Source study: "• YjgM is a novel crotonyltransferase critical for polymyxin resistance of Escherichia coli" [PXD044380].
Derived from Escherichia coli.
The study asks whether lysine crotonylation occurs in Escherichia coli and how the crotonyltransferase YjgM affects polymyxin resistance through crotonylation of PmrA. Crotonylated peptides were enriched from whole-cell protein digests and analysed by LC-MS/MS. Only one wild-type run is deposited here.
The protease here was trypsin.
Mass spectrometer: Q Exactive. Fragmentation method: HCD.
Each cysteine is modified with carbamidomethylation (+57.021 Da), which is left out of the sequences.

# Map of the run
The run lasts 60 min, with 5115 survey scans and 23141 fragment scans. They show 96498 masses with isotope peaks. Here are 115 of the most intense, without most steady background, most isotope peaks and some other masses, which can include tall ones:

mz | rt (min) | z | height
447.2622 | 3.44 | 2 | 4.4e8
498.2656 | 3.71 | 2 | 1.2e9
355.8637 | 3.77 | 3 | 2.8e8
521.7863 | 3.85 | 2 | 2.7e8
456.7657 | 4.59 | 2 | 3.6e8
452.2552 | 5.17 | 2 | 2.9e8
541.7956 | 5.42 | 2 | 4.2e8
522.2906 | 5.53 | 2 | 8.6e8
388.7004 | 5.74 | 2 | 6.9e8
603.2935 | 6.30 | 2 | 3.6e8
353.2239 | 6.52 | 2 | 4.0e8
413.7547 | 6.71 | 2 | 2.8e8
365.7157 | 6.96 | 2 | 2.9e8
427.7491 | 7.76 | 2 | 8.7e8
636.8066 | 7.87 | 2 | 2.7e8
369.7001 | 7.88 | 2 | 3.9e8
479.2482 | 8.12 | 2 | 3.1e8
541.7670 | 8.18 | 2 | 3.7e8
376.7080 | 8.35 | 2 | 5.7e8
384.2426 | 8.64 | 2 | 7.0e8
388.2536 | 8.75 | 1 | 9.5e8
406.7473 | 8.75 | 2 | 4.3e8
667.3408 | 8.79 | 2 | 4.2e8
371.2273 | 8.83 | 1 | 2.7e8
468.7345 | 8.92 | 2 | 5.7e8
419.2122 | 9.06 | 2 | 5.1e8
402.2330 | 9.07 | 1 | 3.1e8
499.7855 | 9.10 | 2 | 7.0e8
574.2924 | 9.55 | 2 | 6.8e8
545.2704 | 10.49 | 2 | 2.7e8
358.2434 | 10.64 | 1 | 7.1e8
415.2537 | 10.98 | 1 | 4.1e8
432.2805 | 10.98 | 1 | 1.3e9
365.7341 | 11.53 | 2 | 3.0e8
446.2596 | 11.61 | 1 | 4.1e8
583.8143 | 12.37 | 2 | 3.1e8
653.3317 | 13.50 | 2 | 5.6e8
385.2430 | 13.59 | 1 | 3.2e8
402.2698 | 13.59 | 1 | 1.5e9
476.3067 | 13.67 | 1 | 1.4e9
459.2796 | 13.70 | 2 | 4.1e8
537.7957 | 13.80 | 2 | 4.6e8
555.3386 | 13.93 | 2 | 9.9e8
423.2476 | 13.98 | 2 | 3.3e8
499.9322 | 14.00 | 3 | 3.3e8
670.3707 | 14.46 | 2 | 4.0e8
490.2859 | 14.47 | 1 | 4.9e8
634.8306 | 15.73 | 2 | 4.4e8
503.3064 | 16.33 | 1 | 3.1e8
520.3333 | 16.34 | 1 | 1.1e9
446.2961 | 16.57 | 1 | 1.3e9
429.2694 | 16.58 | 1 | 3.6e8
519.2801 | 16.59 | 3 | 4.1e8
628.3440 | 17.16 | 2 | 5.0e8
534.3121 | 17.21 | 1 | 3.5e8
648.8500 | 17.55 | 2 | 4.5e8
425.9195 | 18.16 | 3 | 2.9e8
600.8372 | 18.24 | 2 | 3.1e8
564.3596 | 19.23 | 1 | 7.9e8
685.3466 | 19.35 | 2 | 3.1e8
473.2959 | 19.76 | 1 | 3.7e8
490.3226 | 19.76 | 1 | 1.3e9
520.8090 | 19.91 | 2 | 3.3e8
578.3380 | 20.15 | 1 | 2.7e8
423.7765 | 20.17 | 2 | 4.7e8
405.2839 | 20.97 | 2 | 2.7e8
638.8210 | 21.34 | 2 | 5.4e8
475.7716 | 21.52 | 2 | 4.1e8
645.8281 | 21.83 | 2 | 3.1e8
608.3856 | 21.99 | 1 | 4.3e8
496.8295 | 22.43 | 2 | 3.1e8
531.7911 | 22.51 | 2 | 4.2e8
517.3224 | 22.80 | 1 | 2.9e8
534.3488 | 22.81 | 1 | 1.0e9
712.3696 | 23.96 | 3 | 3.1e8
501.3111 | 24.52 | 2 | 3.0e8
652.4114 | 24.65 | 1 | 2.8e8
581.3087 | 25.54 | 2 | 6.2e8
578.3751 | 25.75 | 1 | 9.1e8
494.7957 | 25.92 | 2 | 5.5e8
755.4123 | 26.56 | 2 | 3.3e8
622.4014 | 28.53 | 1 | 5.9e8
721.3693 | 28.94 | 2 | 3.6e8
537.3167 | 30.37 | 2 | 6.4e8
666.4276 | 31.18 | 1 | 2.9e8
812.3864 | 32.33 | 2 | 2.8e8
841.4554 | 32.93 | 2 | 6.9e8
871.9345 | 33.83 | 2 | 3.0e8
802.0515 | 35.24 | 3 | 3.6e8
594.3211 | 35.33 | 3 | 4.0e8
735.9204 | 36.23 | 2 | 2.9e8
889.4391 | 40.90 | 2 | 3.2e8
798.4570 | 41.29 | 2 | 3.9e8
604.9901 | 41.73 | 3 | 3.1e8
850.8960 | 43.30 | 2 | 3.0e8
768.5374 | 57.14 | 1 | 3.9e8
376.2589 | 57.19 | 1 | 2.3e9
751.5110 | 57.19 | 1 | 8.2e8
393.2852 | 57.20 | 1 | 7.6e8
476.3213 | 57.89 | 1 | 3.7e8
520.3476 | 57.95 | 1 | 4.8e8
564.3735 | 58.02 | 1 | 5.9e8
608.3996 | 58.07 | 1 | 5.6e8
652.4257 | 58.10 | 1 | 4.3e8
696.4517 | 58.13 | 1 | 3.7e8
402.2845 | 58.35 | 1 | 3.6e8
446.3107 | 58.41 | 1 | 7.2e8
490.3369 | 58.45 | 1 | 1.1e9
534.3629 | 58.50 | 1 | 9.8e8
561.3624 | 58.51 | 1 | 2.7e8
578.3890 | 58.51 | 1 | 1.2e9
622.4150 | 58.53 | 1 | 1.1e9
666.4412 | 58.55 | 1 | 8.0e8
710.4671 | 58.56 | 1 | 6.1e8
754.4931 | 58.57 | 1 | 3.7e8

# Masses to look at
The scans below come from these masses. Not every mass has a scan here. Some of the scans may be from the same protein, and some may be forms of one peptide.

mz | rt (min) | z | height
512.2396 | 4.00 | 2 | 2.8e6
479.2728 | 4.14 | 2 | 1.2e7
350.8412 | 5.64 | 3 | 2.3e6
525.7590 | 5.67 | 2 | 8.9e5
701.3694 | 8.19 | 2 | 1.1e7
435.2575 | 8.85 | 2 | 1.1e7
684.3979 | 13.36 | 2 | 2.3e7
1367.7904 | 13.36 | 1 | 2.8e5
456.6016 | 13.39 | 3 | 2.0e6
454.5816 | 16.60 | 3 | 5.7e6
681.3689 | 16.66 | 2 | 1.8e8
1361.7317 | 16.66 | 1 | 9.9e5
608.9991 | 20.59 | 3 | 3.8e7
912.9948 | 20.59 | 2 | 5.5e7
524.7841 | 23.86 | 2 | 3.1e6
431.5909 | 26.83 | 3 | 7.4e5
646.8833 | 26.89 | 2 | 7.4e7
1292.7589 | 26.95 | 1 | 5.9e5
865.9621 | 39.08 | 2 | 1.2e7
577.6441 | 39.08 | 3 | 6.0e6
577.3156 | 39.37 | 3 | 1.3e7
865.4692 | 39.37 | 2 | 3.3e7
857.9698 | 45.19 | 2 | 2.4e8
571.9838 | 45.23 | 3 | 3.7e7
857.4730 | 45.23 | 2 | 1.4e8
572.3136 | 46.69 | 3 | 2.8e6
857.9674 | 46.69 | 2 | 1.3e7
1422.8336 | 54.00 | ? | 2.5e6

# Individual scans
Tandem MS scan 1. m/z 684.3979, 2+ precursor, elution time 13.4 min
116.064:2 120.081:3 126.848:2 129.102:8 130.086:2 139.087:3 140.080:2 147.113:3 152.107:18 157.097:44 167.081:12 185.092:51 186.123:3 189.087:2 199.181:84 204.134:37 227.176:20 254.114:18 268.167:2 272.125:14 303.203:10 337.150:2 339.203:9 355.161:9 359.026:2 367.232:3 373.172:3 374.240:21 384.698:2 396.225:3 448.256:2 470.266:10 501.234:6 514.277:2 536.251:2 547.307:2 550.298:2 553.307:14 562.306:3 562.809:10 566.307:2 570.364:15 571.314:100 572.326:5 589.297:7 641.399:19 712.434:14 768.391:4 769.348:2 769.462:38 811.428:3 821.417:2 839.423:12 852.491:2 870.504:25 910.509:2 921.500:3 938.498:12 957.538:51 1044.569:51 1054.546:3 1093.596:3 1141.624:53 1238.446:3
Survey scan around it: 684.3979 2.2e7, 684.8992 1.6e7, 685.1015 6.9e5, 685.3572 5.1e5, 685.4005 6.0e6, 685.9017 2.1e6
Sequence: IIPSSTGAAK[Crotonyl]AVGK
Match probability: 90%
Protein: Glyceraldehyde-3-phosphate dehydrogenase A (gapA, P0A9B4)
Marked peaks:
129.102	y1-18
130.086	y1-17
147.113	y1
157.097	internal-VG
167.081	internal-PS-18
185.092	internal-PS
186.123	y2-18
189.087	internal-ST
199.181	a2
204.134	y2
227.176	b2
254.114	internal-PSS-18
268.167	internal-AK[Crotonyl]
272.125	internal-PSS
303.203	y3
339.203	internal-AAK[Crotonyl]
367.232	internal-K[Crotonyl]AV
373.172	internal-PSST
374.240	y4
396.225	internal-GAAK[Crotonyl]
470.266	y10-18(2+)
501.234	internal-PSSTGA
514.277	y11-17(2+)
562.306	y12-18(2+)
570.364	y5
571.314	y12(2+)
641.399	y6
712.434	y7
769.462	y8
852.491	y9-18
870.504	y9
957.538	y10
1044.569	y11
1141.624	y12

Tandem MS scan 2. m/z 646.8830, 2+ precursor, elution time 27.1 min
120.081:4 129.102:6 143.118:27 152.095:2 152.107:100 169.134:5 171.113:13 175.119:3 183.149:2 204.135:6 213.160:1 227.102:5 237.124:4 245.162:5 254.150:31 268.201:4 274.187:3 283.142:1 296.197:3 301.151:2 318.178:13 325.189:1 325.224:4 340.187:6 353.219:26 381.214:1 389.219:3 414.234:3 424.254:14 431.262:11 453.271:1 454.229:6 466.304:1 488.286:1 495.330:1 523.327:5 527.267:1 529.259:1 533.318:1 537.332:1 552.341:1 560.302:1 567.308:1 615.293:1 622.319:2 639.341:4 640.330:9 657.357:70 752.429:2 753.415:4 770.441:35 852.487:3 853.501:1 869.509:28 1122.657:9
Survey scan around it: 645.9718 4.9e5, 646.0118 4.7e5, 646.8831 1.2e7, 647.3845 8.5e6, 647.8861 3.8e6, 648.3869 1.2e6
Sequence: AVGK[Crotonyl]VLPELNGK
Match probability: 99%
Protein: Glyceraldehyde-3-phosphate dehydrogenase A (gapA, P0A9B4)
Marked peaks:
129.102	y1-18
143.118	a2
171.113	b2
204.135	y2
213.160	internal-VL
227.102	internal-PE
254.150	internal-GK[Crotonyl]
268.201	internal-K[Crotonyl]V-28
296.197	internal-K[Crotonyl]V
301.151	y3-17
318.178	y3
340.187	internal-LPE
353.219	internal-VGK[Crotonyl]
414.234	y4-17
424.254	b4
431.262	y4
453.271	internal-LPEL
454.229	internal-PELN
466.304	internal-GK[Crotonyl]VL
495.330	a5
523.327	b5
533.318	y9(2+)
560.302	y5
639.341	y6-18
640.330	y6-17
657.357	y6
752.429	y7-18
753.415	y7-17
770.441	y7
852.487	y8-17
869.509	y8
1122.657	y10

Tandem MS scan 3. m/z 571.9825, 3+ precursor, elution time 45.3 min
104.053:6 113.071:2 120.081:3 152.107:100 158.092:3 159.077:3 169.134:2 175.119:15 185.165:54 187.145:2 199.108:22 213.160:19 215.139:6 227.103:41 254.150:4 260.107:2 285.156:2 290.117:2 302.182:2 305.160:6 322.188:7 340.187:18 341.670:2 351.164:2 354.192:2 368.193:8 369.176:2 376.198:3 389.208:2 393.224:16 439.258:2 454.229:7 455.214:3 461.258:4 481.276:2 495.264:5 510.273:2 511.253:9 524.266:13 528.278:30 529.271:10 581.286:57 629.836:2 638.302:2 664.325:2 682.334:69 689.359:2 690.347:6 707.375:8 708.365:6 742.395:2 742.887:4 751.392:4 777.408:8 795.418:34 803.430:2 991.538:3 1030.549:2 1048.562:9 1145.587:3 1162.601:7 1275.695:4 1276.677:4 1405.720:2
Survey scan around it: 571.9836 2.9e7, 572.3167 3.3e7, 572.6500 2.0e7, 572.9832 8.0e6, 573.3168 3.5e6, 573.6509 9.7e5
Sequence: VLPELNGK[Crotonyl]LTGMAFR
Match probability: 99%
Protein: Glyceraldehyde-3-phosphate dehydrogenase A (gapA, P0A9B4)
Marked peaks:
104.053	immonium M
120.081	immonium F
158.092	y1-17
159.077	internal-TG
175.119	y1
185.165	a2
187.145	internal-LT-28
199.108	internal-PE-28
213.160	b2
215.139	internal-LT
227.103	internal-PE
254.150	internal-GK[Crotonyl]
260.107	internal-GMA
285.156	internal-LNG
290.117	internal-TGM
305.160	y2-17
322.188	y2
340.187	internal-LPE
341.670	y6(2+)
368.193	internal-NGK[Crotonyl]
376.198	y3-17
389.208	y7-18(2+)
393.224	y3
439.258	b4
454.229	internal-PELN
481.276	internal-LNGK[Crotonyl]
511.253	internal-PELNG
524.266	y4
581.286	y5
629.836	y11-17(2+)
664.325	y6-18
682.334	y6
707.375	internal-PELNGK[Crotonyl]
742.395	y13-18(2+)
742.887	y13-17(2+)
751.392	y13(2+)
777.408	y7-18
795.418	y7
991.538	y8
1030.549	y9-18
1048.562	y9
1145.587	y10-17
1162.601	y10
1275.695	y11

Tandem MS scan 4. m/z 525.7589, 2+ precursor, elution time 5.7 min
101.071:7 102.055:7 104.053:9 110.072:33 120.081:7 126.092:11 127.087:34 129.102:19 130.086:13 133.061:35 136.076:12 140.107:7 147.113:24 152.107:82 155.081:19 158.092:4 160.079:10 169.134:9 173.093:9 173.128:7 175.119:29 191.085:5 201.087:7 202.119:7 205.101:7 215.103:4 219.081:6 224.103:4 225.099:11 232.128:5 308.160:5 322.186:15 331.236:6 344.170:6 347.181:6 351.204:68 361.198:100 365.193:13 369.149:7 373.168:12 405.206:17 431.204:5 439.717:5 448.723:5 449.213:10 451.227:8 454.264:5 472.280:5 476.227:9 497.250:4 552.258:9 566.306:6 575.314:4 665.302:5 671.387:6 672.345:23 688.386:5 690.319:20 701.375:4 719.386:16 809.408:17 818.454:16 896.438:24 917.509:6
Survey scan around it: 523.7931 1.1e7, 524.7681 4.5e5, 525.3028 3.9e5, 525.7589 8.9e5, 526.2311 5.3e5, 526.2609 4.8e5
Sequence: GPSHK[Crotonyl]DWR
Match probability: 90%
Protein: Glyceraldehyde-3-phosphate dehydrogenase A (gapA, P0A9B4)
Marked peaks:
110.072	immonium H
127.087	a2
155.081	b2
158.092	y1-17
175.119	y1
224.103	b3-18
344.170	y2-17
361.198	y2
405.206	y5(2+)
439.717	y6-18(2+)
448.723	y6(2+)
449.213	internal-HK[Crotonyl]D
476.227	y3
497.250	y7(2+)
672.345	y4
690.319	b6
809.408	y5
896.438	y6

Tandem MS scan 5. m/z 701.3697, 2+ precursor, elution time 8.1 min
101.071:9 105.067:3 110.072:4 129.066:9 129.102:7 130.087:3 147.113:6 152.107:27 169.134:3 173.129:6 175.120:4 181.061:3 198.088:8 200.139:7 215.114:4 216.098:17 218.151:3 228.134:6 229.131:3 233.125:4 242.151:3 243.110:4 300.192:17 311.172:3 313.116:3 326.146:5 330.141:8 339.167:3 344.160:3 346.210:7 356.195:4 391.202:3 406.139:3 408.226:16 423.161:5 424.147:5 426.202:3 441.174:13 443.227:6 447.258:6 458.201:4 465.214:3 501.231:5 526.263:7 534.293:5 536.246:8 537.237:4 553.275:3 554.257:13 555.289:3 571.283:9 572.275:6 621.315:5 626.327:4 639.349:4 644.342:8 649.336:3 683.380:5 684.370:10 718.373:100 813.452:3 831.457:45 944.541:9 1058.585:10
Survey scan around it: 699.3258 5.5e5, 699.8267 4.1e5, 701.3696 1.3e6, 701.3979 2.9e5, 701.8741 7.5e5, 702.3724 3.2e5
Sequence: GASQNIIPSSTGAAK
Match probability: 99%
Protein: Glyceraldehyde-3-phosphate dehydrogenase A (gapA, P0A9B4)
Marked peaks:
101.071	a2
129.066	b2
129.102	y1-18
130.087	y1-17
147.113	y1
198.088	b3-18
200.139	y2-18
215.114	internal-QN-28
216.098	b3
218.151	y2
228.134	internal-NI
243.110	internal-QN
326.146	b4-18
330.141	internal-SQN
344.160	b4
346.210	y4
356.195	internal-QNI
441.174	b5-17
443.227	internal-SQNI
447.258	y5
458.201	b5
501.231	internal-PSSTGA
534.293	y6
553.275	b6-18
554.257	b6-17
571.283	b6
621.315	y7
684.370	b7
718.373	y8
813.452	y9-18
831.457	y9
944.541	y10
1058.585	y11

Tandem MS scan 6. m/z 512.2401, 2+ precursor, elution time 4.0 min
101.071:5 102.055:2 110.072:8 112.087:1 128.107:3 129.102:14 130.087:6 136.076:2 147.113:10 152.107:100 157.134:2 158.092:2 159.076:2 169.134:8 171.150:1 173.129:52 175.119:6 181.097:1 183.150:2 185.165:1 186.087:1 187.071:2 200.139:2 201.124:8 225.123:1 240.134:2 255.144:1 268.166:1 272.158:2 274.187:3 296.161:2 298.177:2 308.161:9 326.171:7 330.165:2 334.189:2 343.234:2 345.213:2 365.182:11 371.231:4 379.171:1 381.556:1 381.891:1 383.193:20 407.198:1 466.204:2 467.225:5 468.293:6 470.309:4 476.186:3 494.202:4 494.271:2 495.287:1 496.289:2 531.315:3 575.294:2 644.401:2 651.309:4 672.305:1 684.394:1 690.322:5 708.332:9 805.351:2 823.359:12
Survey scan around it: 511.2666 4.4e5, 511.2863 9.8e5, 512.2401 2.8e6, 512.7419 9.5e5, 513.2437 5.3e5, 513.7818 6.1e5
Sequence: TVDGPSHK[Crotonyl]D
Match probability: 90%
Protein: Glyceraldehyde-3-phosphate dehydrogenase A (gapA, P0A9B4)
Marked peaks:
110.072	immonium H
173.129	a2
201.124	b2
330.165	y2
379.171	internal-GPSH
467.225	y3
651.309	y5
690.322	y6-18
708.332	y6
805.351	y7-18
823.359	y7

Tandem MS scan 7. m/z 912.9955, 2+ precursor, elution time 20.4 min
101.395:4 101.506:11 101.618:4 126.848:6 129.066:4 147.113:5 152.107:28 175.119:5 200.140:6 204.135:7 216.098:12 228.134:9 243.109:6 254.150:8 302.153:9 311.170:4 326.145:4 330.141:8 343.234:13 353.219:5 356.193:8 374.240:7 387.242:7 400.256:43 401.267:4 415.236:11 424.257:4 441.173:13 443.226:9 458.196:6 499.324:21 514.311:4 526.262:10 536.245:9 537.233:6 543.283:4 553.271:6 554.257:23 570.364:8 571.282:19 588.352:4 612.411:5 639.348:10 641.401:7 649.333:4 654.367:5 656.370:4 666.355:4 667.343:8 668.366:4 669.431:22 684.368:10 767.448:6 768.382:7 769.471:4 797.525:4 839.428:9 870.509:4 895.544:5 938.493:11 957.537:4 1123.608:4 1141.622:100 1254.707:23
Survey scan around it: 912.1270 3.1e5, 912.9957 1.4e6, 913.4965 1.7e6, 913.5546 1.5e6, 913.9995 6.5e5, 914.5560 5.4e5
Compared with scan 1, the neutral mass is about 457.20 Da heavier. The peaks in common include that scan's y1, y2, y4, y5, y6, y9, y10 and y12. Shifted by that mass: scan 1's b2 to 684.368 (b7 here).
Sequence: GASQNIIPSSTGAAK[Crotonyl]AVGK
Match probability: 99%
Protein: Glyceraldehyde-3-phosphate dehydrogenase A (gapA, P0A9B4)
Marked peaks:
129.066	b2
147.113	y1
200.140	internal-NI-28
204.135	y2
216.098	b3
228.134	internal-NI
243.109	internal-QN
326.145	b4-18
330.141	internal-SQN
356.193	internal-QNI
374.240	y4
424.257	internal-K[Crotonyl]AVG
441.173	b5-17
443.226	internal-SQNI
458.196	b5
553.271	b6-18
554.257	b6-17
570.364	y5
571.282	b6
641.401	y6
656.370	a7
666.355	b7-18
667.343	b7-17
684.368	b7
870.509	y9
957.537	y10
1123.608	y12-18
1141.622	y12
1254.707	y13

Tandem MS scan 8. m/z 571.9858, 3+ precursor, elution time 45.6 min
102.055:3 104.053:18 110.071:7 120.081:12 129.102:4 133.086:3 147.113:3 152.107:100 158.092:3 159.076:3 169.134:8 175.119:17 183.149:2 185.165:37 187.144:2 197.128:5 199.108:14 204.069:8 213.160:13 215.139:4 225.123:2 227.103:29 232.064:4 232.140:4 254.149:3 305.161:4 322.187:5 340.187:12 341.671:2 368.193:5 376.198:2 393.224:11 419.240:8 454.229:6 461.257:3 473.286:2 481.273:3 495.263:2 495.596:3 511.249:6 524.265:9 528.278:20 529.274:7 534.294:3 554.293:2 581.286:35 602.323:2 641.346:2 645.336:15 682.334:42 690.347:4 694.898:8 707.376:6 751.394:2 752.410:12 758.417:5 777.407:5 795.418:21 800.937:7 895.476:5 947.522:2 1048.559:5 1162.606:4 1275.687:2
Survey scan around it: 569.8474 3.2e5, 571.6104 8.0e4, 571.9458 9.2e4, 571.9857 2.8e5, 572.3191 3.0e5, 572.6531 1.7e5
Same precursor as scan 3 and at about the same time. The peaks in common include scan 3's y5, y6, y6(2+), y7, y9, y10, y11 and y13(2+).
Sequence: VLPELNGK[Crotonyl]LTGMAFR
Match probability: 99%
Protein: Glyceraldehyde-3-phosphate dehydrogenase A (gapA, P0A9B4)
Marked peaks:
102.055	immonium E
104.053	immonium M
120.081	immonium F
158.092	y1-17
159.076	internal-TG
175.119	y1
185.165	a2
187.144	internal-LT-28
197.128	internal-LT-18
199.108	internal-PE-28
213.160	b2
215.139	internal-LT
227.103	internal-PE
254.149	internal-GK[Crotonyl]
305.161	y2-17
322.187	y2
340.187	internal-LPE
341.671	y6(2+)
368.193	internal-NGK[Crotonyl]
376.198	y3-17
393.224	y3
454.229	internal-PELN
481.273	internal-LNGK[Crotonyl]
511.249	internal-PELNG
524.265	y4
581.286	y5
682.334	y6
707.376	internal-PELNGK[Crotonyl]
751.394	y13(2+)
777.407	y7-18
795.418	y7
1048.559	y9
1162.606	y10
1275.687	y11

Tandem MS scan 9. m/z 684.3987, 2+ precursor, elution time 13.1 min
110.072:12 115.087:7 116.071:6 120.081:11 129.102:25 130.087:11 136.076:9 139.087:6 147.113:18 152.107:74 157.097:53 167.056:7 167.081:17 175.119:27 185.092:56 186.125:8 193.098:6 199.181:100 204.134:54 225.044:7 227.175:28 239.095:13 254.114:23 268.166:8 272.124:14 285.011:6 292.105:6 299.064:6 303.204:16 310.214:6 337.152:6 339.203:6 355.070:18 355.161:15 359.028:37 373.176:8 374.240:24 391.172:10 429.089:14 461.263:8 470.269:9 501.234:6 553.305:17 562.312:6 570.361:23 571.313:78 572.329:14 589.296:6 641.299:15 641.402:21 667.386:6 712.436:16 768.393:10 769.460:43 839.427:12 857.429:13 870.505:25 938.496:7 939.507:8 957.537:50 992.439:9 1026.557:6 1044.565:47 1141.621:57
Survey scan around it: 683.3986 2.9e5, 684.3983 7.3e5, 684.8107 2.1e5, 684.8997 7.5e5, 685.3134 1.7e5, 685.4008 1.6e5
The same precursor as scan 1 and at about the same time. Shared peaks include that scan's y6, y7, y8, y9, y10, y11, y12 and y12(2+).
Sequence: IIPSSTGAAK[Crotonyl]AVGK
Match probability: 90%
Protein: Glyceraldehyde-3-phosphate dehydrogenase A (gapA, P0A9B4)
Marked peaks:
129.102	y1-18
130.087	y1-17
147.113	y1
157.097	internal-VG
167.081	internal-PS-18
185.092	internal-PS
186.125	y2-18
199.181	a2
204.134	y2
227.175	b2
254.114	internal-PSS-18
268.166	internal-AK[Crotonyl]
272.124	internal-PSS
303.204	y3
339.203	internal-AAK[Crotonyl]
374.240	y4
470.269	y10-18(2+)
501.234	internal-PSSTGA
562.312	y12-18(2+)
570.361	y5
571.313	y12(2+)
641.402	y6
712.436	y7
769.460	y8
870.505	y9
957.537	y10
1026.557	y11-18
1044.565	y11
1141.621	y12

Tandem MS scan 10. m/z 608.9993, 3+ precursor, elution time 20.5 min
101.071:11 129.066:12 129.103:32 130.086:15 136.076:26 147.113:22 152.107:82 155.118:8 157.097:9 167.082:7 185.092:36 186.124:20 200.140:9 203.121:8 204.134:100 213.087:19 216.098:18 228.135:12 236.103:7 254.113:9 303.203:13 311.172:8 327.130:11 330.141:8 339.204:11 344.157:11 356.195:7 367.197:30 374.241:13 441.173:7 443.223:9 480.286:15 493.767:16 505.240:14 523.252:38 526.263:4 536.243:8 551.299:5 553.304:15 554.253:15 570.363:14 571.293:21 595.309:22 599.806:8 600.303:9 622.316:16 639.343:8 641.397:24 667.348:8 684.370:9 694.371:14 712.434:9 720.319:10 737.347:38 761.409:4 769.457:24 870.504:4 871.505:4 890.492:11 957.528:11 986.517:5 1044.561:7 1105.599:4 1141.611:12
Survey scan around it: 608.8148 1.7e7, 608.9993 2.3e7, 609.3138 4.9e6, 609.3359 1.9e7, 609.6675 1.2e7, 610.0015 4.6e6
Same neutral mass as scan 7, at another charge and at about the same time. Shared peaks include that scan's y1, y2, y4, y5, y6, y9, y10 and y12.
Sequence: GASQNIIPSSTGAAK[Crotonyl]AVGK
Match probability: 99%
Protein: Glyceraldehyde-3-phosphate dehydrogenase A (gapA, P0A9B4)
Marked peaks:
101.071	a2
129.066	b2
129.103	y1-18
130.086	y1-17
147.113	y1
152.107	y3(2+)
157.097	internal-VG
167.082	internal-PS-18
185.092	internal-PS
186.124	y2-18
200.140	internal-NI-28
204.134	y2
216.098	b3
228.135	internal-NI
303.203	y3
327.130	b4-17
330.141	internal-SQN
339.204	internal-AAK[Crotonyl]
344.157	b4
356.195	internal-QNI
374.241	y4
441.173	b5-17
443.223	internal-SQNI
554.253	b6-17
570.363	y5
571.293	b6
641.397	y6
667.348	b7-17
684.370	b7
712.434	y7
769.457	y8
870.504	y9
871.505	y9+i
957.528	y10
1044.561	y11
1141.611	y12

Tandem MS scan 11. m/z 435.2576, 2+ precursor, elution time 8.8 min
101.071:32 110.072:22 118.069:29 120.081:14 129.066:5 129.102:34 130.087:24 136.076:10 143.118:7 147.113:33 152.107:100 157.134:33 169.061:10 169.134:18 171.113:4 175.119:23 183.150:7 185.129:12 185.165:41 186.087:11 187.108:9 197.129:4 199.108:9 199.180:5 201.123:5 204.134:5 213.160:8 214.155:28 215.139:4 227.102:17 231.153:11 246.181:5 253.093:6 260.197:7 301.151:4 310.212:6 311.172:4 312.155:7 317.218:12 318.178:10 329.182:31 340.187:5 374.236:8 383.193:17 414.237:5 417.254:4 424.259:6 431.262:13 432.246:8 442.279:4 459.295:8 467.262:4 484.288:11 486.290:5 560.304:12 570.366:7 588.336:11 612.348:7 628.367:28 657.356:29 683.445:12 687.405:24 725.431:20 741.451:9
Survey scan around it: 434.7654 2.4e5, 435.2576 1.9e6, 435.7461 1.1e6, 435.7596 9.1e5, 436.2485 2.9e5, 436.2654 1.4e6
Against scan 2, the neutral mass is about 423.25 Da lighter. Shared peaks include scan 2's y2, y3, y4, y5 and y6.
Sequence: VLPELNGK
Match probability: 95%
Protein: Glyceraldehyde-3-phosphate dehydrogenase A (gapA, P0A9B4)
Marked peaks:
129.102	y1-18
130.087	y1-17
147.113	y1
185.165	a2
187.108	y2-17
204.134	y2
213.160	b2
301.151	y3-17
310.212	b3
318.178	y3
329.182	y6(2+)
340.187	internal-LPE
414.237	y4-17
431.262	y4
560.304	y5
657.356	y6

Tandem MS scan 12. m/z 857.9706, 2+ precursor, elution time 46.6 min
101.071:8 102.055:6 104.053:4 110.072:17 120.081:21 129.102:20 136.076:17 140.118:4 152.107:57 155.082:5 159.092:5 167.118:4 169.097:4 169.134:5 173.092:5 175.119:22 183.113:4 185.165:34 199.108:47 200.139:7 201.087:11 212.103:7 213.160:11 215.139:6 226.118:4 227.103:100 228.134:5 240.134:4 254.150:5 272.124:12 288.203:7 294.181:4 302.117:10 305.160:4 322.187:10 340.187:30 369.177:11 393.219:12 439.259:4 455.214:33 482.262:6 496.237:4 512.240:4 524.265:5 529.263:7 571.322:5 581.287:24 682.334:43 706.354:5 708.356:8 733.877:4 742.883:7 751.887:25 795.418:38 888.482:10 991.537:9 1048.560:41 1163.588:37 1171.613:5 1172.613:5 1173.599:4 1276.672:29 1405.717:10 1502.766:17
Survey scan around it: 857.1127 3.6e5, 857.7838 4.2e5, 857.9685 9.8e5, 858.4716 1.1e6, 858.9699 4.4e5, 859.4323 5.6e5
Against scan 8, this peptide measures about 0.99 Da heavier. Shared peaks include scan 8's b2, y1, y2, y4, y5, y6, y7 and y9. Shifted by that mass, divided by the ion's charge: that scan's y10 to 1163.588, y11 to 1276.672, y13(2+) to 751.887.
Sequence: VLPELN[Deamidated]GK[Crotonyl]LTGMAFR
Match probability: 90%
Protein: Glyceraldehyde-3-phosphate dehydrogenase A (gapA, P0A9B4)
Marked peaks:
102.055	immonium E
104.053	immonium M
120.081	immonium F
175.119	y1
185.165	a2
199.108	internal-PE-28
213.160	b2
215.139	internal-LT
227.103	internal-PE
254.150	internal-GK[Crotonyl]
305.160	y2-17
322.187	y2
340.187	internal-LPE
369.177	internal-N[Deamidated]GK[Crotonyl]
439.259	b4
455.214	internal-PELN[Deamidated]
482.262	internal-LN[Deamidated]GK[Crotonyl]
524.265	y4
581.287	y5
682.334	y6
708.356	internal-PELN[Deamidated]GK[Crotonyl]
742.883	y13-18(2+)
751.887	y13(2+)
795.418	y7
991.537	y8
1048.560	y9
1163.588	y10
1276.672	y11
1405.717	y12
1502.766	y13

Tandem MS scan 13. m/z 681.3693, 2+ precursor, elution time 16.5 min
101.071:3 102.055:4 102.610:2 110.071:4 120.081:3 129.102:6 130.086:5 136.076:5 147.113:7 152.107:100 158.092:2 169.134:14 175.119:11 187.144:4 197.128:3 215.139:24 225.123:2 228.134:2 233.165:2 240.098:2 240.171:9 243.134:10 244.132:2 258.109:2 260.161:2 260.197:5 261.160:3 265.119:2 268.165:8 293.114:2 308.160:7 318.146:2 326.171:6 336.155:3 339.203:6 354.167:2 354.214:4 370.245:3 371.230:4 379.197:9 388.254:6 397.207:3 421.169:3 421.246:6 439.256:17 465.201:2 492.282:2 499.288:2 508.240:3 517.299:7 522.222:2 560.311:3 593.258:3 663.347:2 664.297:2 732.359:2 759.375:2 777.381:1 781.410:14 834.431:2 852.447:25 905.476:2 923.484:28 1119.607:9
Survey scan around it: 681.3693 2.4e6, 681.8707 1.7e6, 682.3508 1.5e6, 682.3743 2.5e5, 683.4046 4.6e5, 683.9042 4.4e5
Sequence: LEK[Crotonyl]AATYEQIK
Match probability: 99%
Protein: Glyceraldehyde-3-phosphate dehydrogenase A (gapA, P0A9B4)
Marked peaks:
101.071	immonium Q
102.055	immonium E
129.102	y1-18
130.086	y1-17
136.076	immonium Y
147.113	y1
215.139	a2
225.123	b2-18
240.098	internal-EQ-18
240.171	internal-K[Crotonyl]A-28
243.134	b2
244.132	internal-AAT
258.109	internal-EQ
260.197	y2
265.119	internal-TY
268.165	internal-K[Crotonyl]A
293.114	internal-YE
308.160	internal-EK[Crotonyl]-18
318.146	internal-ATY-18
326.171	internal-EK[Crotonyl]
336.155	internal-ATY
339.203	internal-K[Crotonyl]AA
370.245	y3-18
371.230	y3-17
379.197	internal-EK[Crotonyl]A-18
388.254	y3
397.207	internal-EK[Crotonyl]A
421.246	b3-18
439.256	b3
465.201	internal-ATYE
492.282	b4-18
499.288	y4-18
517.299	y4
522.222	internal-TYEQ
560.311	y9(2+)
781.410	y6
834.431	y7-18
852.447	y7
905.476	y8-18
923.484	y8
1119.607	y9

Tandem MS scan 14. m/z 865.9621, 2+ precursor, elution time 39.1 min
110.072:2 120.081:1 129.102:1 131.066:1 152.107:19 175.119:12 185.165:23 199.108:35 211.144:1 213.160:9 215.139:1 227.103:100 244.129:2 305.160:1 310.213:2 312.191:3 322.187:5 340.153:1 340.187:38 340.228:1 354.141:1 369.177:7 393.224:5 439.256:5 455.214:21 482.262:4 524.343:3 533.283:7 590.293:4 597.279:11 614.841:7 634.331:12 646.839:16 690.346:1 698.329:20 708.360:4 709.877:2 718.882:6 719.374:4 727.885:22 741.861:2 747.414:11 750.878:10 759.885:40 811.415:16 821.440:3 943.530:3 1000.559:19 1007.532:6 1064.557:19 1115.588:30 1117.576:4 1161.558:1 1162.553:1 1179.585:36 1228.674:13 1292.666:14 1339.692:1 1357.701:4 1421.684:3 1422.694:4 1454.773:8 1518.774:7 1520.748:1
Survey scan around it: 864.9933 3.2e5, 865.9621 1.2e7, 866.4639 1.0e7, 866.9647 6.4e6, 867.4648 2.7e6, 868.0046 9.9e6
Against scan 12, the neutral mass is about 15.98 Da heavier. The peaks in common include that scan's b2, b4, y1 and y2. Shifted by that mass: scan 12's y5 to 597.279, y6 to 698.329, y7 to 811.415, y8 to 1007.532, y9 to 1064.557.
Sequence: VLPELN[Deamidated]GK[Crotonyl]LTGM[Oxidation]AFR
Match probability: 90%
Protein: Glyceraldehyde-3-phosphate dehydrogenase A (gapA, P0A9B4)
Marked peaks:
120.081	immonium F
175.119	y1
185.165	a2
213.160	b2
305.160	y2-17
310.213	b3
322.187	y2
340.187	internal-LPE
369.177	internal-N[Deamidated]GK[Crotonyl]
393.224	y3
439.256	b4
455.214	internal-PELN[Deamidated]
482.262	internal-LN[Deamidated]GK[Crotonyl]
533.283	y5-64
590.293	y10(2+)
597.279	y5
614.841	y11-64(2+)
634.331	y6-64
646.839	y11(2+)
698.329	y6
708.360	internal-PELN[Deamidated]GK[Crotonyl]
727.885	y13-64(2+)
747.414	y7-64
750.878	y13-18(2+)
759.885	y13(2+)
811.415	y7
1000.559	y9-64
1007.532	y8
1064.557	y9
1115.588	y10-64
1162.553	y10-17
1179.585	y10
1228.674	y11-64
1292.666	y11
1454.773	y13-64
1518.774	y13

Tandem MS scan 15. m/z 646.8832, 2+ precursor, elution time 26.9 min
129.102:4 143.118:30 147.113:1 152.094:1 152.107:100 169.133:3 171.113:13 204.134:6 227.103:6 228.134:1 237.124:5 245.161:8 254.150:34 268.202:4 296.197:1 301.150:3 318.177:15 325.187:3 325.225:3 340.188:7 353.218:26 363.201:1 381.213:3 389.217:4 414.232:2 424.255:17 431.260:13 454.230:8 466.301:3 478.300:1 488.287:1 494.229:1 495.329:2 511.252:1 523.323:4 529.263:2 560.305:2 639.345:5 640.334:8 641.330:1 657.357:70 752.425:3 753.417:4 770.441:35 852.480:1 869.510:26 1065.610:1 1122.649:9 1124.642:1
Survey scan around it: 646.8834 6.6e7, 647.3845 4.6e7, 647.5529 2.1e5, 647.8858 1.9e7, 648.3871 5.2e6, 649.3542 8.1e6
The same precursor as scan 2 and at about the same time. The peaks in common include scan 2's y2, y3, y4, y5, y6, y7, y8 and y10.
Sequence: AVGK[Crotonyl]VLPELNGK
Match probability: 99%
Protein: Glyceraldehyde-3-phosphate dehydrogenase A (gapA, P0A9B4)
Marked peaks:
129.102	y1-18
143.118	a2
147.113	y1
171.113	b2
204.134	y2
227.103	internal-PE
228.134	b3
254.150	internal-GK[Crotonyl]
268.202	internal-K[Crotonyl]V-28
296.197	internal-K[Crotonyl]V
301.150	y3-17
318.177	y3
340.188	internal-LPE
353.218	internal-VGK[Crotonyl]
414.232	y4-17
424.255	b4
431.260	y4
454.230	internal-PELN
466.301	internal-GK[Crotonyl]VL
495.329	a5
511.252	internal-PELNG
523.323	b5
560.305	y5
639.345	y6-18
640.334	y6-17
657.357	y6
752.425	y7-18
753.417	y7-17
770.441	y7
852.480	y8-17
869.510	y8
1122.649	y10

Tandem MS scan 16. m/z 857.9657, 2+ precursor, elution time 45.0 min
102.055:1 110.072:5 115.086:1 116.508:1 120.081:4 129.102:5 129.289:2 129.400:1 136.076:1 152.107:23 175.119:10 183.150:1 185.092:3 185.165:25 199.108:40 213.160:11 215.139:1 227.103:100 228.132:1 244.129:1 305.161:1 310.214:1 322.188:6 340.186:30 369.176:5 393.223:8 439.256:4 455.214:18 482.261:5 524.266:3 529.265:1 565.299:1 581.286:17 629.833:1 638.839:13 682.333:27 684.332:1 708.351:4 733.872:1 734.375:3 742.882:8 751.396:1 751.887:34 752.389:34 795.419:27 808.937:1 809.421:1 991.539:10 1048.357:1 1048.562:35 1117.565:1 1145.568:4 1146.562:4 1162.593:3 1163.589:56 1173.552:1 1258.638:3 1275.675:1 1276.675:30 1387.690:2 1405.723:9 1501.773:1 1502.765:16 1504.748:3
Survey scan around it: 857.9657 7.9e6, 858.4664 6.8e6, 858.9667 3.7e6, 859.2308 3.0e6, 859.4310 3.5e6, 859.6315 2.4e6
The same precursor as scan 12, but 2 min earlier. Shared peaks include that scan's y7, y8, y9, y10, y11, y12, y13 and y13(2+).
Sequence: VLPELN[Deamidated]GK[Crotonyl]LTGMAFR
Match probability: 90%
Protein: Glyceraldehyde-3-phosphate dehydrogenase A (gapA, P0A9B4)
Marked peaks:
102.055	immonium E
120.081	immonium F
175.119	y1
185.165	a2
199.108	internal-PE-28
213.160	b2
215.139	internal-LT
227.103	internal-PE
305.161	y2-17
310.214	b3
322.188	y2
340.186	internal-LPE
369.176	internal-N[Deamidated]GK[Crotonyl]
393.223	y3
439.256	b4
455.214	internal-PELN[Deamidated]
482.261	internal-LN[Deamidated]GK[Crotonyl]
524.266	y4
581.286	y5
629.833	y11-18(2+)
638.839	y11(2+)
682.333	y6
742.882	y13-18(2+)
751.887	y13(2+)
752.389	y13(2+)+i
795.419	y7
991.539	y8
1048.562	y9
1145.568	y10-18
1146.562	y10-17
1163.589	y10
1276.675	y11
1405.723	y12
1502.765	y13

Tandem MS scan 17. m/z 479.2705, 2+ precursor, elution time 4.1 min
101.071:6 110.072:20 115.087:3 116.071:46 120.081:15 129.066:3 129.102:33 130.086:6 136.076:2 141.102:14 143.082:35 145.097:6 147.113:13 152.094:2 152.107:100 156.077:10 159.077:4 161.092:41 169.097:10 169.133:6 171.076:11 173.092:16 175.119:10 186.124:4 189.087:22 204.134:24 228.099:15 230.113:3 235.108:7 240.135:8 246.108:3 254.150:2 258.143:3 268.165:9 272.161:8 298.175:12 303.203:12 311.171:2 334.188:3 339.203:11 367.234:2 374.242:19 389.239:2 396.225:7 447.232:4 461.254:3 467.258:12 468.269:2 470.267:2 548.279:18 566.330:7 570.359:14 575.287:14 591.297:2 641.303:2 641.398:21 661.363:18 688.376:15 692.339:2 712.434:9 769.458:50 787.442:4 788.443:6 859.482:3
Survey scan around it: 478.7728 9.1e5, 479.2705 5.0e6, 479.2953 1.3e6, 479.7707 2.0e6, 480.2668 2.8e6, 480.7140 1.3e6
Compared with scan 1, the neutral mass is about 410.25 Da lighter. Recurring here: scan 1's y1, y2, y3, y4, y5, y6, y7 and y8.
Sequence: STGAAK[Crotonyl]AVGK
Match probability: 90%
Protein: Glyceraldehyde-3-phosphate dehydrogenase A (gapA, P0A9B4)
Marked peaks:
129.102	y1-18
130.086	y1-17
147.113	y1
161.092	a2
171.076	b2-18
186.124	y2-18
189.087	b2
204.134	y2
228.099	b3-18
230.113	internal-TGA
246.108	b3
303.203	y3
339.203	internal-AAK[Crotonyl]
367.234	internal-K[Crotonyl]AV
374.242	y4
396.225	internal-GAAK[Crotonyl]
470.267	p-18(2+)
570.359	y5
641.398	y6
712.434	y7
769.458	y8

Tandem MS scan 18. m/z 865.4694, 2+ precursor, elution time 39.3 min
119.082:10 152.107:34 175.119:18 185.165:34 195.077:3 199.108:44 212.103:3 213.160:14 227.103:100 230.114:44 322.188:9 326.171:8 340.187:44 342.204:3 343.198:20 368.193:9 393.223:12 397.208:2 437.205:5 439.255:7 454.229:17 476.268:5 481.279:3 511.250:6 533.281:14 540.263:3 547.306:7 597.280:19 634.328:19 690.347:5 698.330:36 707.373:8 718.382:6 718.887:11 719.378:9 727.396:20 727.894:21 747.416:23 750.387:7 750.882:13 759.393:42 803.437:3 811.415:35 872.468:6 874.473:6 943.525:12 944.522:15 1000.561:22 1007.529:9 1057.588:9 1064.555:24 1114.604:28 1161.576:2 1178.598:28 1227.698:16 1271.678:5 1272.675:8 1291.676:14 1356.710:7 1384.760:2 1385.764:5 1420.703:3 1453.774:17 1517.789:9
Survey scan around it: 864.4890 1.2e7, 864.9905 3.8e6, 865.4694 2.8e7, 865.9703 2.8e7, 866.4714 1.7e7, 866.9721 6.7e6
Against scan 14, this peptide measures about 0.99 Da lighter. Recurring here: that scan's y1, y2, y3, y5, y6, y7, y8 and y9. Shifted by that mass, divided by the ion's charge: that scan's y10 to 1178.598, y11 to 1291.676, y13 to 1517.789, y13(2+) to 759.393.
Sequence: VLPELNGK[Crotonyl]LTGM[Oxidation]AFR
Match probability: 99%
Protein: Glyceraldehyde-3-phosphate dehydrogenase A (gapA, P0A9B4)
Marked peaks:
175.119	y1
185.165	a2
213.160	b2
322.188	y2
340.187	internal-LPE
368.193	internal-NGK[Crotonyl]
393.223	y3
397.208	y7-18(2+)
439.255	b4
454.229	internal-PELN
481.279	internal-LNGK[Crotonyl]
511.250	internal-PELNG
533.281	y5-64
540.263	y4
597.280	y5
634.328	y6-64
698.330	y6
707.373	internal-PELNGK[Crotonyl]
727.396	y13-64(2+)
727.894	y13-64(2+)+i
747.416	y7-64
750.387	y13-18(2+)
750.882	y13-17(2+)
759.393	y13(2+)
811.415	y7
1000.561	y9-64
1007.529	y8
1064.555	y9
1114.604	y10-64
1161.576	y10-17
1178.598	y10
1291.676	y11
1453.774	y13-64
1517.789	y13

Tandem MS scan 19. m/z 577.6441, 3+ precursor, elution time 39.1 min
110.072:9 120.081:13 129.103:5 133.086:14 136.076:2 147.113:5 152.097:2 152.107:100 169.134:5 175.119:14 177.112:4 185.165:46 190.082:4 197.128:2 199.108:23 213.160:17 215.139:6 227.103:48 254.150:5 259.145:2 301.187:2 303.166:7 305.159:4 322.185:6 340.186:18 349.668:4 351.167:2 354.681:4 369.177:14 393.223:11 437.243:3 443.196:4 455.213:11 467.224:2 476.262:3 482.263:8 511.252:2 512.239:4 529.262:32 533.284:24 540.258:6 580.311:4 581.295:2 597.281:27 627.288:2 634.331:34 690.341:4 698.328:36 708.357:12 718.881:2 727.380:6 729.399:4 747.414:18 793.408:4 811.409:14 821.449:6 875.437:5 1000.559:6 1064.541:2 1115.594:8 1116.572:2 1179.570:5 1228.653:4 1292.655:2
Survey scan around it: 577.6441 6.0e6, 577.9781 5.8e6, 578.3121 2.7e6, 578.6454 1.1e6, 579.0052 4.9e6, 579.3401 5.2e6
Same neutral mass as scan 14, in a different charge state and at about the same time. Shared peaks include scan 14's y2, y3, y5, y6, y7, y9, y10 and y11.
Sequence: VLPELN[Deamidated]GK[Crotonyl]LTGM[Oxidation]AFR
Match probability: 90%
Protein: Glyceraldehyde-3-phosphate dehydrogenase A (gapA, P0A9B4)
Marked peaks:
120.081	immonium F
175.119	y1
185.165	a2
213.160	b2
305.159	y2-17
322.185	y2
340.186	internal-LPE
349.668	y6(2+)
369.177	internal-N[Deamidated]GK[Crotonyl]
393.223	y3
455.213	internal-PELN[Deamidated]
476.262	y4-64
482.263	internal-LN[Deamidated]GK[Crotonyl]
533.284	y5-64
540.258	y4
581.295	y10-18(2+)
597.281	y5
634.331	y6-64
698.328	y6
708.357	internal-PELN[Deamidated]GK[Crotonyl]
747.414	y7-64
793.408	y7-18
811.409	y7
1000.559	y9-64
1064.541	y9
1179.570	y10
1292.655	y11

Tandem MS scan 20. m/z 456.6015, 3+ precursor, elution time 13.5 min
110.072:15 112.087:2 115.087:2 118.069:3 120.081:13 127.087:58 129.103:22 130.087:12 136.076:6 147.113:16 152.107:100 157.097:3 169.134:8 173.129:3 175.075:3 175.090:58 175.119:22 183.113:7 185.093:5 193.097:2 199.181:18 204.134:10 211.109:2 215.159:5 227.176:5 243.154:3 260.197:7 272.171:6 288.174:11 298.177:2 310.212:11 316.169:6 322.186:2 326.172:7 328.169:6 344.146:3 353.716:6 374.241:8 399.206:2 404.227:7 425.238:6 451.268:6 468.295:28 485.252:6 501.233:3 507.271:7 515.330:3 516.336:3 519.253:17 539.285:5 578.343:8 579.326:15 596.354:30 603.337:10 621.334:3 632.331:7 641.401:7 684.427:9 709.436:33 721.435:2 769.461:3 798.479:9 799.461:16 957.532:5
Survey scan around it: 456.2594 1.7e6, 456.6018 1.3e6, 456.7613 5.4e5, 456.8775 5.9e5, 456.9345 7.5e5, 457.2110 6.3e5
Same neutral mass as scan 9, at another charge and at about the same time. Recurring here: that scan's b2, y1, y2, y4, y6, y8 and y10.
Sequence: IIPSSTGAAK[Crotonyl]AVGK
Match probability: 90%
Protein: Glyceraldehyde-3-phosphate dehydrogenase A (gapA, P0A9B4)
Marked peaks:
129.103	y1-18
130.087	y1-17
147.113	y1
152.107	y3(2+)
199.181	a2
204.134	y2
227.176	b2
298.177	internal-IPS
374.241	y4
501.233	internal-PSSTGA
641.401	y6
769.461	y8
957.532	y10

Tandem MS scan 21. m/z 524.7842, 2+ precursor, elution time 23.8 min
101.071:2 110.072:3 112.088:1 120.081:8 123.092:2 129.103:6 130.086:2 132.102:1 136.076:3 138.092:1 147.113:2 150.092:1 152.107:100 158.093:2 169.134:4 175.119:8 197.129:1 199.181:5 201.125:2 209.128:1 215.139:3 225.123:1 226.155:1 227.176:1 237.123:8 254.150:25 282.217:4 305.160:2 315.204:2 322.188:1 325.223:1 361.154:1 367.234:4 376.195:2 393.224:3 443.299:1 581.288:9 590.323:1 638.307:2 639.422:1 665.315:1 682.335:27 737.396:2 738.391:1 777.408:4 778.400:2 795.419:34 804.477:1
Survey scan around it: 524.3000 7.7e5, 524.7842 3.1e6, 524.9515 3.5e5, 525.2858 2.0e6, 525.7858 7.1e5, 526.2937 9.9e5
Against scan 3, the neutral mass is about 665.37 Da lighter. Shared peaks include that scan's y1, y2, y3, y5, y6 and y7.
Sequence: GK[Crotonyl]LTGMAFR
Match probability: 90%
Protein: Glyceraldehyde-3-phosphate dehydrogenase A (gapA, P0A9B4)
Marked peaks:
112.088	immonium R-17
120.081	immonium F
158.093	y1-17
175.119	y1
197.129	internal-LT-18
215.139	internal-LT
226.155	a2
237.123	b2-17
254.150	b2
305.160	y2-17
322.188	y2
361.154	internal-TGMA
367.234	b3
376.195	y3-17
393.224	y3
581.288	y5
682.335	y6
777.408	y7-18
778.400	y7-17
795.419	y7

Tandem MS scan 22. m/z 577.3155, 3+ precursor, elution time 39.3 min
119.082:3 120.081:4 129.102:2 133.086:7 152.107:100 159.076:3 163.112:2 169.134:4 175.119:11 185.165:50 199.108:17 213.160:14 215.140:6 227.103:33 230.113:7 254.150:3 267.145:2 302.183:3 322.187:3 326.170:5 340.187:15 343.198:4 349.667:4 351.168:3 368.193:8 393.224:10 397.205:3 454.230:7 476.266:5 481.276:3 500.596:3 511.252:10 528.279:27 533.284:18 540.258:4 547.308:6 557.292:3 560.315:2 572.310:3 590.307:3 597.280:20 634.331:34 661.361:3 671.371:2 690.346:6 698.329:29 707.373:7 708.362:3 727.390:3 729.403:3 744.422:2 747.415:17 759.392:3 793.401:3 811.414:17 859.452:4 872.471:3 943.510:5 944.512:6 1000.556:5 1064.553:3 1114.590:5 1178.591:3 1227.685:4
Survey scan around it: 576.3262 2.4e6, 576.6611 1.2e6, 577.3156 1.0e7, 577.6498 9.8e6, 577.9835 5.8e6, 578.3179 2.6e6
Same neutral mass as scan 18, in a different charge state and at about the same time. The peaks in common include scan 18's y3, y4, y5, y6, y7, y9, y10 and y13(2+).
Sequence: VLPELNGK[Crotonyl]LTGM[Oxidation]AFR
Match probability: 99%
Protein: Glyceraldehyde-3-phosphate dehydrogenase A (gapA, P0A9B4)
Marked peaks:
120.081	immonium F
175.119	y1
185.165	a2
213.160	b2
322.187	y2
340.187	internal-LPE
349.667	y6(2+)
368.193	internal-NGK[Crotonyl]
393.224	y3
397.205	y7-18(2+)
454.230	internal-PELN
481.276	internal-LNGK[Crotonyl]
511.252	internal-PELNG
533.284	y5-64
540.258	y4
597.280	y5
634.331	y6-64
698.329	y6
707.373	internal-PELNGK[Crotonyl]
727.390	y13-64(2+)
747.415	y7-64
759.392	y13(2+)
793.401	y7-18
811.414	y7
1000.556	y9-64
1064.553	y9
1178.591	y10
1227.685	y11-64

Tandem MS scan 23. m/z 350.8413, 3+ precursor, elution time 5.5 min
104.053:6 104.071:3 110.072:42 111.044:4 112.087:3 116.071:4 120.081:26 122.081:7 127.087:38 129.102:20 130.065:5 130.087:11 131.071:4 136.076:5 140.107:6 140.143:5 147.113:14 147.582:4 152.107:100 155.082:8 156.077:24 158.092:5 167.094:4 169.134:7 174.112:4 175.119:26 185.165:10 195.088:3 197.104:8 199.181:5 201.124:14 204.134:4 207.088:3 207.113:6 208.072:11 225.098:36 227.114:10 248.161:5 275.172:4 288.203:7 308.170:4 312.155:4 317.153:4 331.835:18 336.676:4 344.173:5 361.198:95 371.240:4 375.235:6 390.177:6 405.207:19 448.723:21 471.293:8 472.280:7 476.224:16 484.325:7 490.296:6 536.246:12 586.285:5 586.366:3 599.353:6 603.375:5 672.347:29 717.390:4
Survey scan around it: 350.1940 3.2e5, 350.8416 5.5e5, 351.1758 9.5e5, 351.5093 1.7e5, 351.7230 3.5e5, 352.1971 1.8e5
Same neutral mass as scan 4, in a different charge state and at about the same time. Shared peaks include scan 4's b2, y1, y2, y3, y4, y5(2+) and y6(2+).
Sequence: GPSHK[Crotonyl]DWR
Match probability: 90%
Protein: Glyceraldehyde-3-phosphate dehydrogenase A (gapA, P0A9B4)
Marked peaks:
110.072	immonium H
112.087	immonium R-17
127.087	a2
155.082	b2
158.092	y1-17
175.119	y1
331.835	y7(3+)
336.676	y4(2+)
344.173	y2-17
361.198	y2
405.207	y5(2+)
448.723	y6(2+)
476.224	y3
536.246	internal-SHK[Crotonyl]D
672.347	y4

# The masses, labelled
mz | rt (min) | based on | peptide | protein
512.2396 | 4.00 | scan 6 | TVDGPSHK[Crotonyl]D | gapA
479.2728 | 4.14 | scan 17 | STGAAK[Crotonyl]AVGK | gapA
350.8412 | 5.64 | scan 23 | GPSHK[Crotonyl]DWR | gapA
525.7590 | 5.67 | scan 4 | GPSHK[Crotonyl]DWR | gapA
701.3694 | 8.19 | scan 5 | GASQNIIPSSTGAAK | gapA
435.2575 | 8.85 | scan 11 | VLPELNGK | gapA
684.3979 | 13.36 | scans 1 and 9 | IIPSSTGAAK[Crotonyl]AVGK | gapA
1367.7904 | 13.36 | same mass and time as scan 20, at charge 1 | IIPSSTGAAK[Crotonyl]AVGK | gapA
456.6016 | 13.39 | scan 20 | IIPSSTGAAK[Crotonyl]AVGK | gapA
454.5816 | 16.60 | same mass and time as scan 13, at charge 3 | LEK[Crotonyl]AATYEQIK | gapA
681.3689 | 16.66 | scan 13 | LEK[Crotonyl]AATYEQIK | gapA
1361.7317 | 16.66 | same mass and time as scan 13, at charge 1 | LEK[Crotonyl]AATYEQIK | gapA
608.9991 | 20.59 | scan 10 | GASQNIIPSSTGAAK[Crotonyl]AVGK | gapA
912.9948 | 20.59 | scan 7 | GASQNIIPSSTGAAK[Crotonyl]AVGK | gapA
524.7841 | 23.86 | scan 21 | GK[Crotonyl]LTGMAFR | gapA
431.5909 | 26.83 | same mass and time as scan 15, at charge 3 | AVGK[Crotonyl]VLPELNGK | gapA
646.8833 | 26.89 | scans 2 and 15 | AVGK[Crotonyl]VLPELNGK | gapA
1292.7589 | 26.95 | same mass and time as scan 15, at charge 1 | AVGK[Crotonyl]VLPELNGK | gapA
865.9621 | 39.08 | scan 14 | VLPELN[Deamidated]GK[Crotonyl]LTGM[Oxidation]AFR | gapA
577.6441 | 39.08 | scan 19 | VLPELN[Deamidated]GK[Crotonyl]LTGM[Oxidation]AFR | gapA
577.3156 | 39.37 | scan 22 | VLPELNGK[Crotonyl]LTGM[Oxidation]AFR | gapA
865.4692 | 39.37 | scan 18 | VLPELNGK[Crotonyl]LTGM[Oxidation]AFR | gapA
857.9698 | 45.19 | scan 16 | VLPELN[Deamidated]GK[Crotonyl]LTGMAFR | gapA
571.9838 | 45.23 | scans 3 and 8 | VLPELNGK[Crotonyl]LTGMAFR | gapA
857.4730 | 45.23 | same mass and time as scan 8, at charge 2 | VLPELNGK[Crotonyl]LTGMAFR | gapA
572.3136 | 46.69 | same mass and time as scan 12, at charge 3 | VLPELN[Deamidated]GK[Crotonyl]LTGMAFR | gapA
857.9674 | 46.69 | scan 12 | VLPELN[Deamidated]GK[Crotonyl]LTGMAFR | gapA
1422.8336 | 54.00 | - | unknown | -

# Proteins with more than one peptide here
- Scans 1, 2, 3, 4, 5, 6, 7, 8, 9, 10, 11, 12, 13, 14, 15, 16, 17, 18, 19, 20, 21, 22 and 23: 11 peptides of Glyceraldehyde-3-phosphate dehydrogenase A (gapA, P0A9B4). These scans cover residues 185-195, 199-232 and 247-257 of its 331 residues.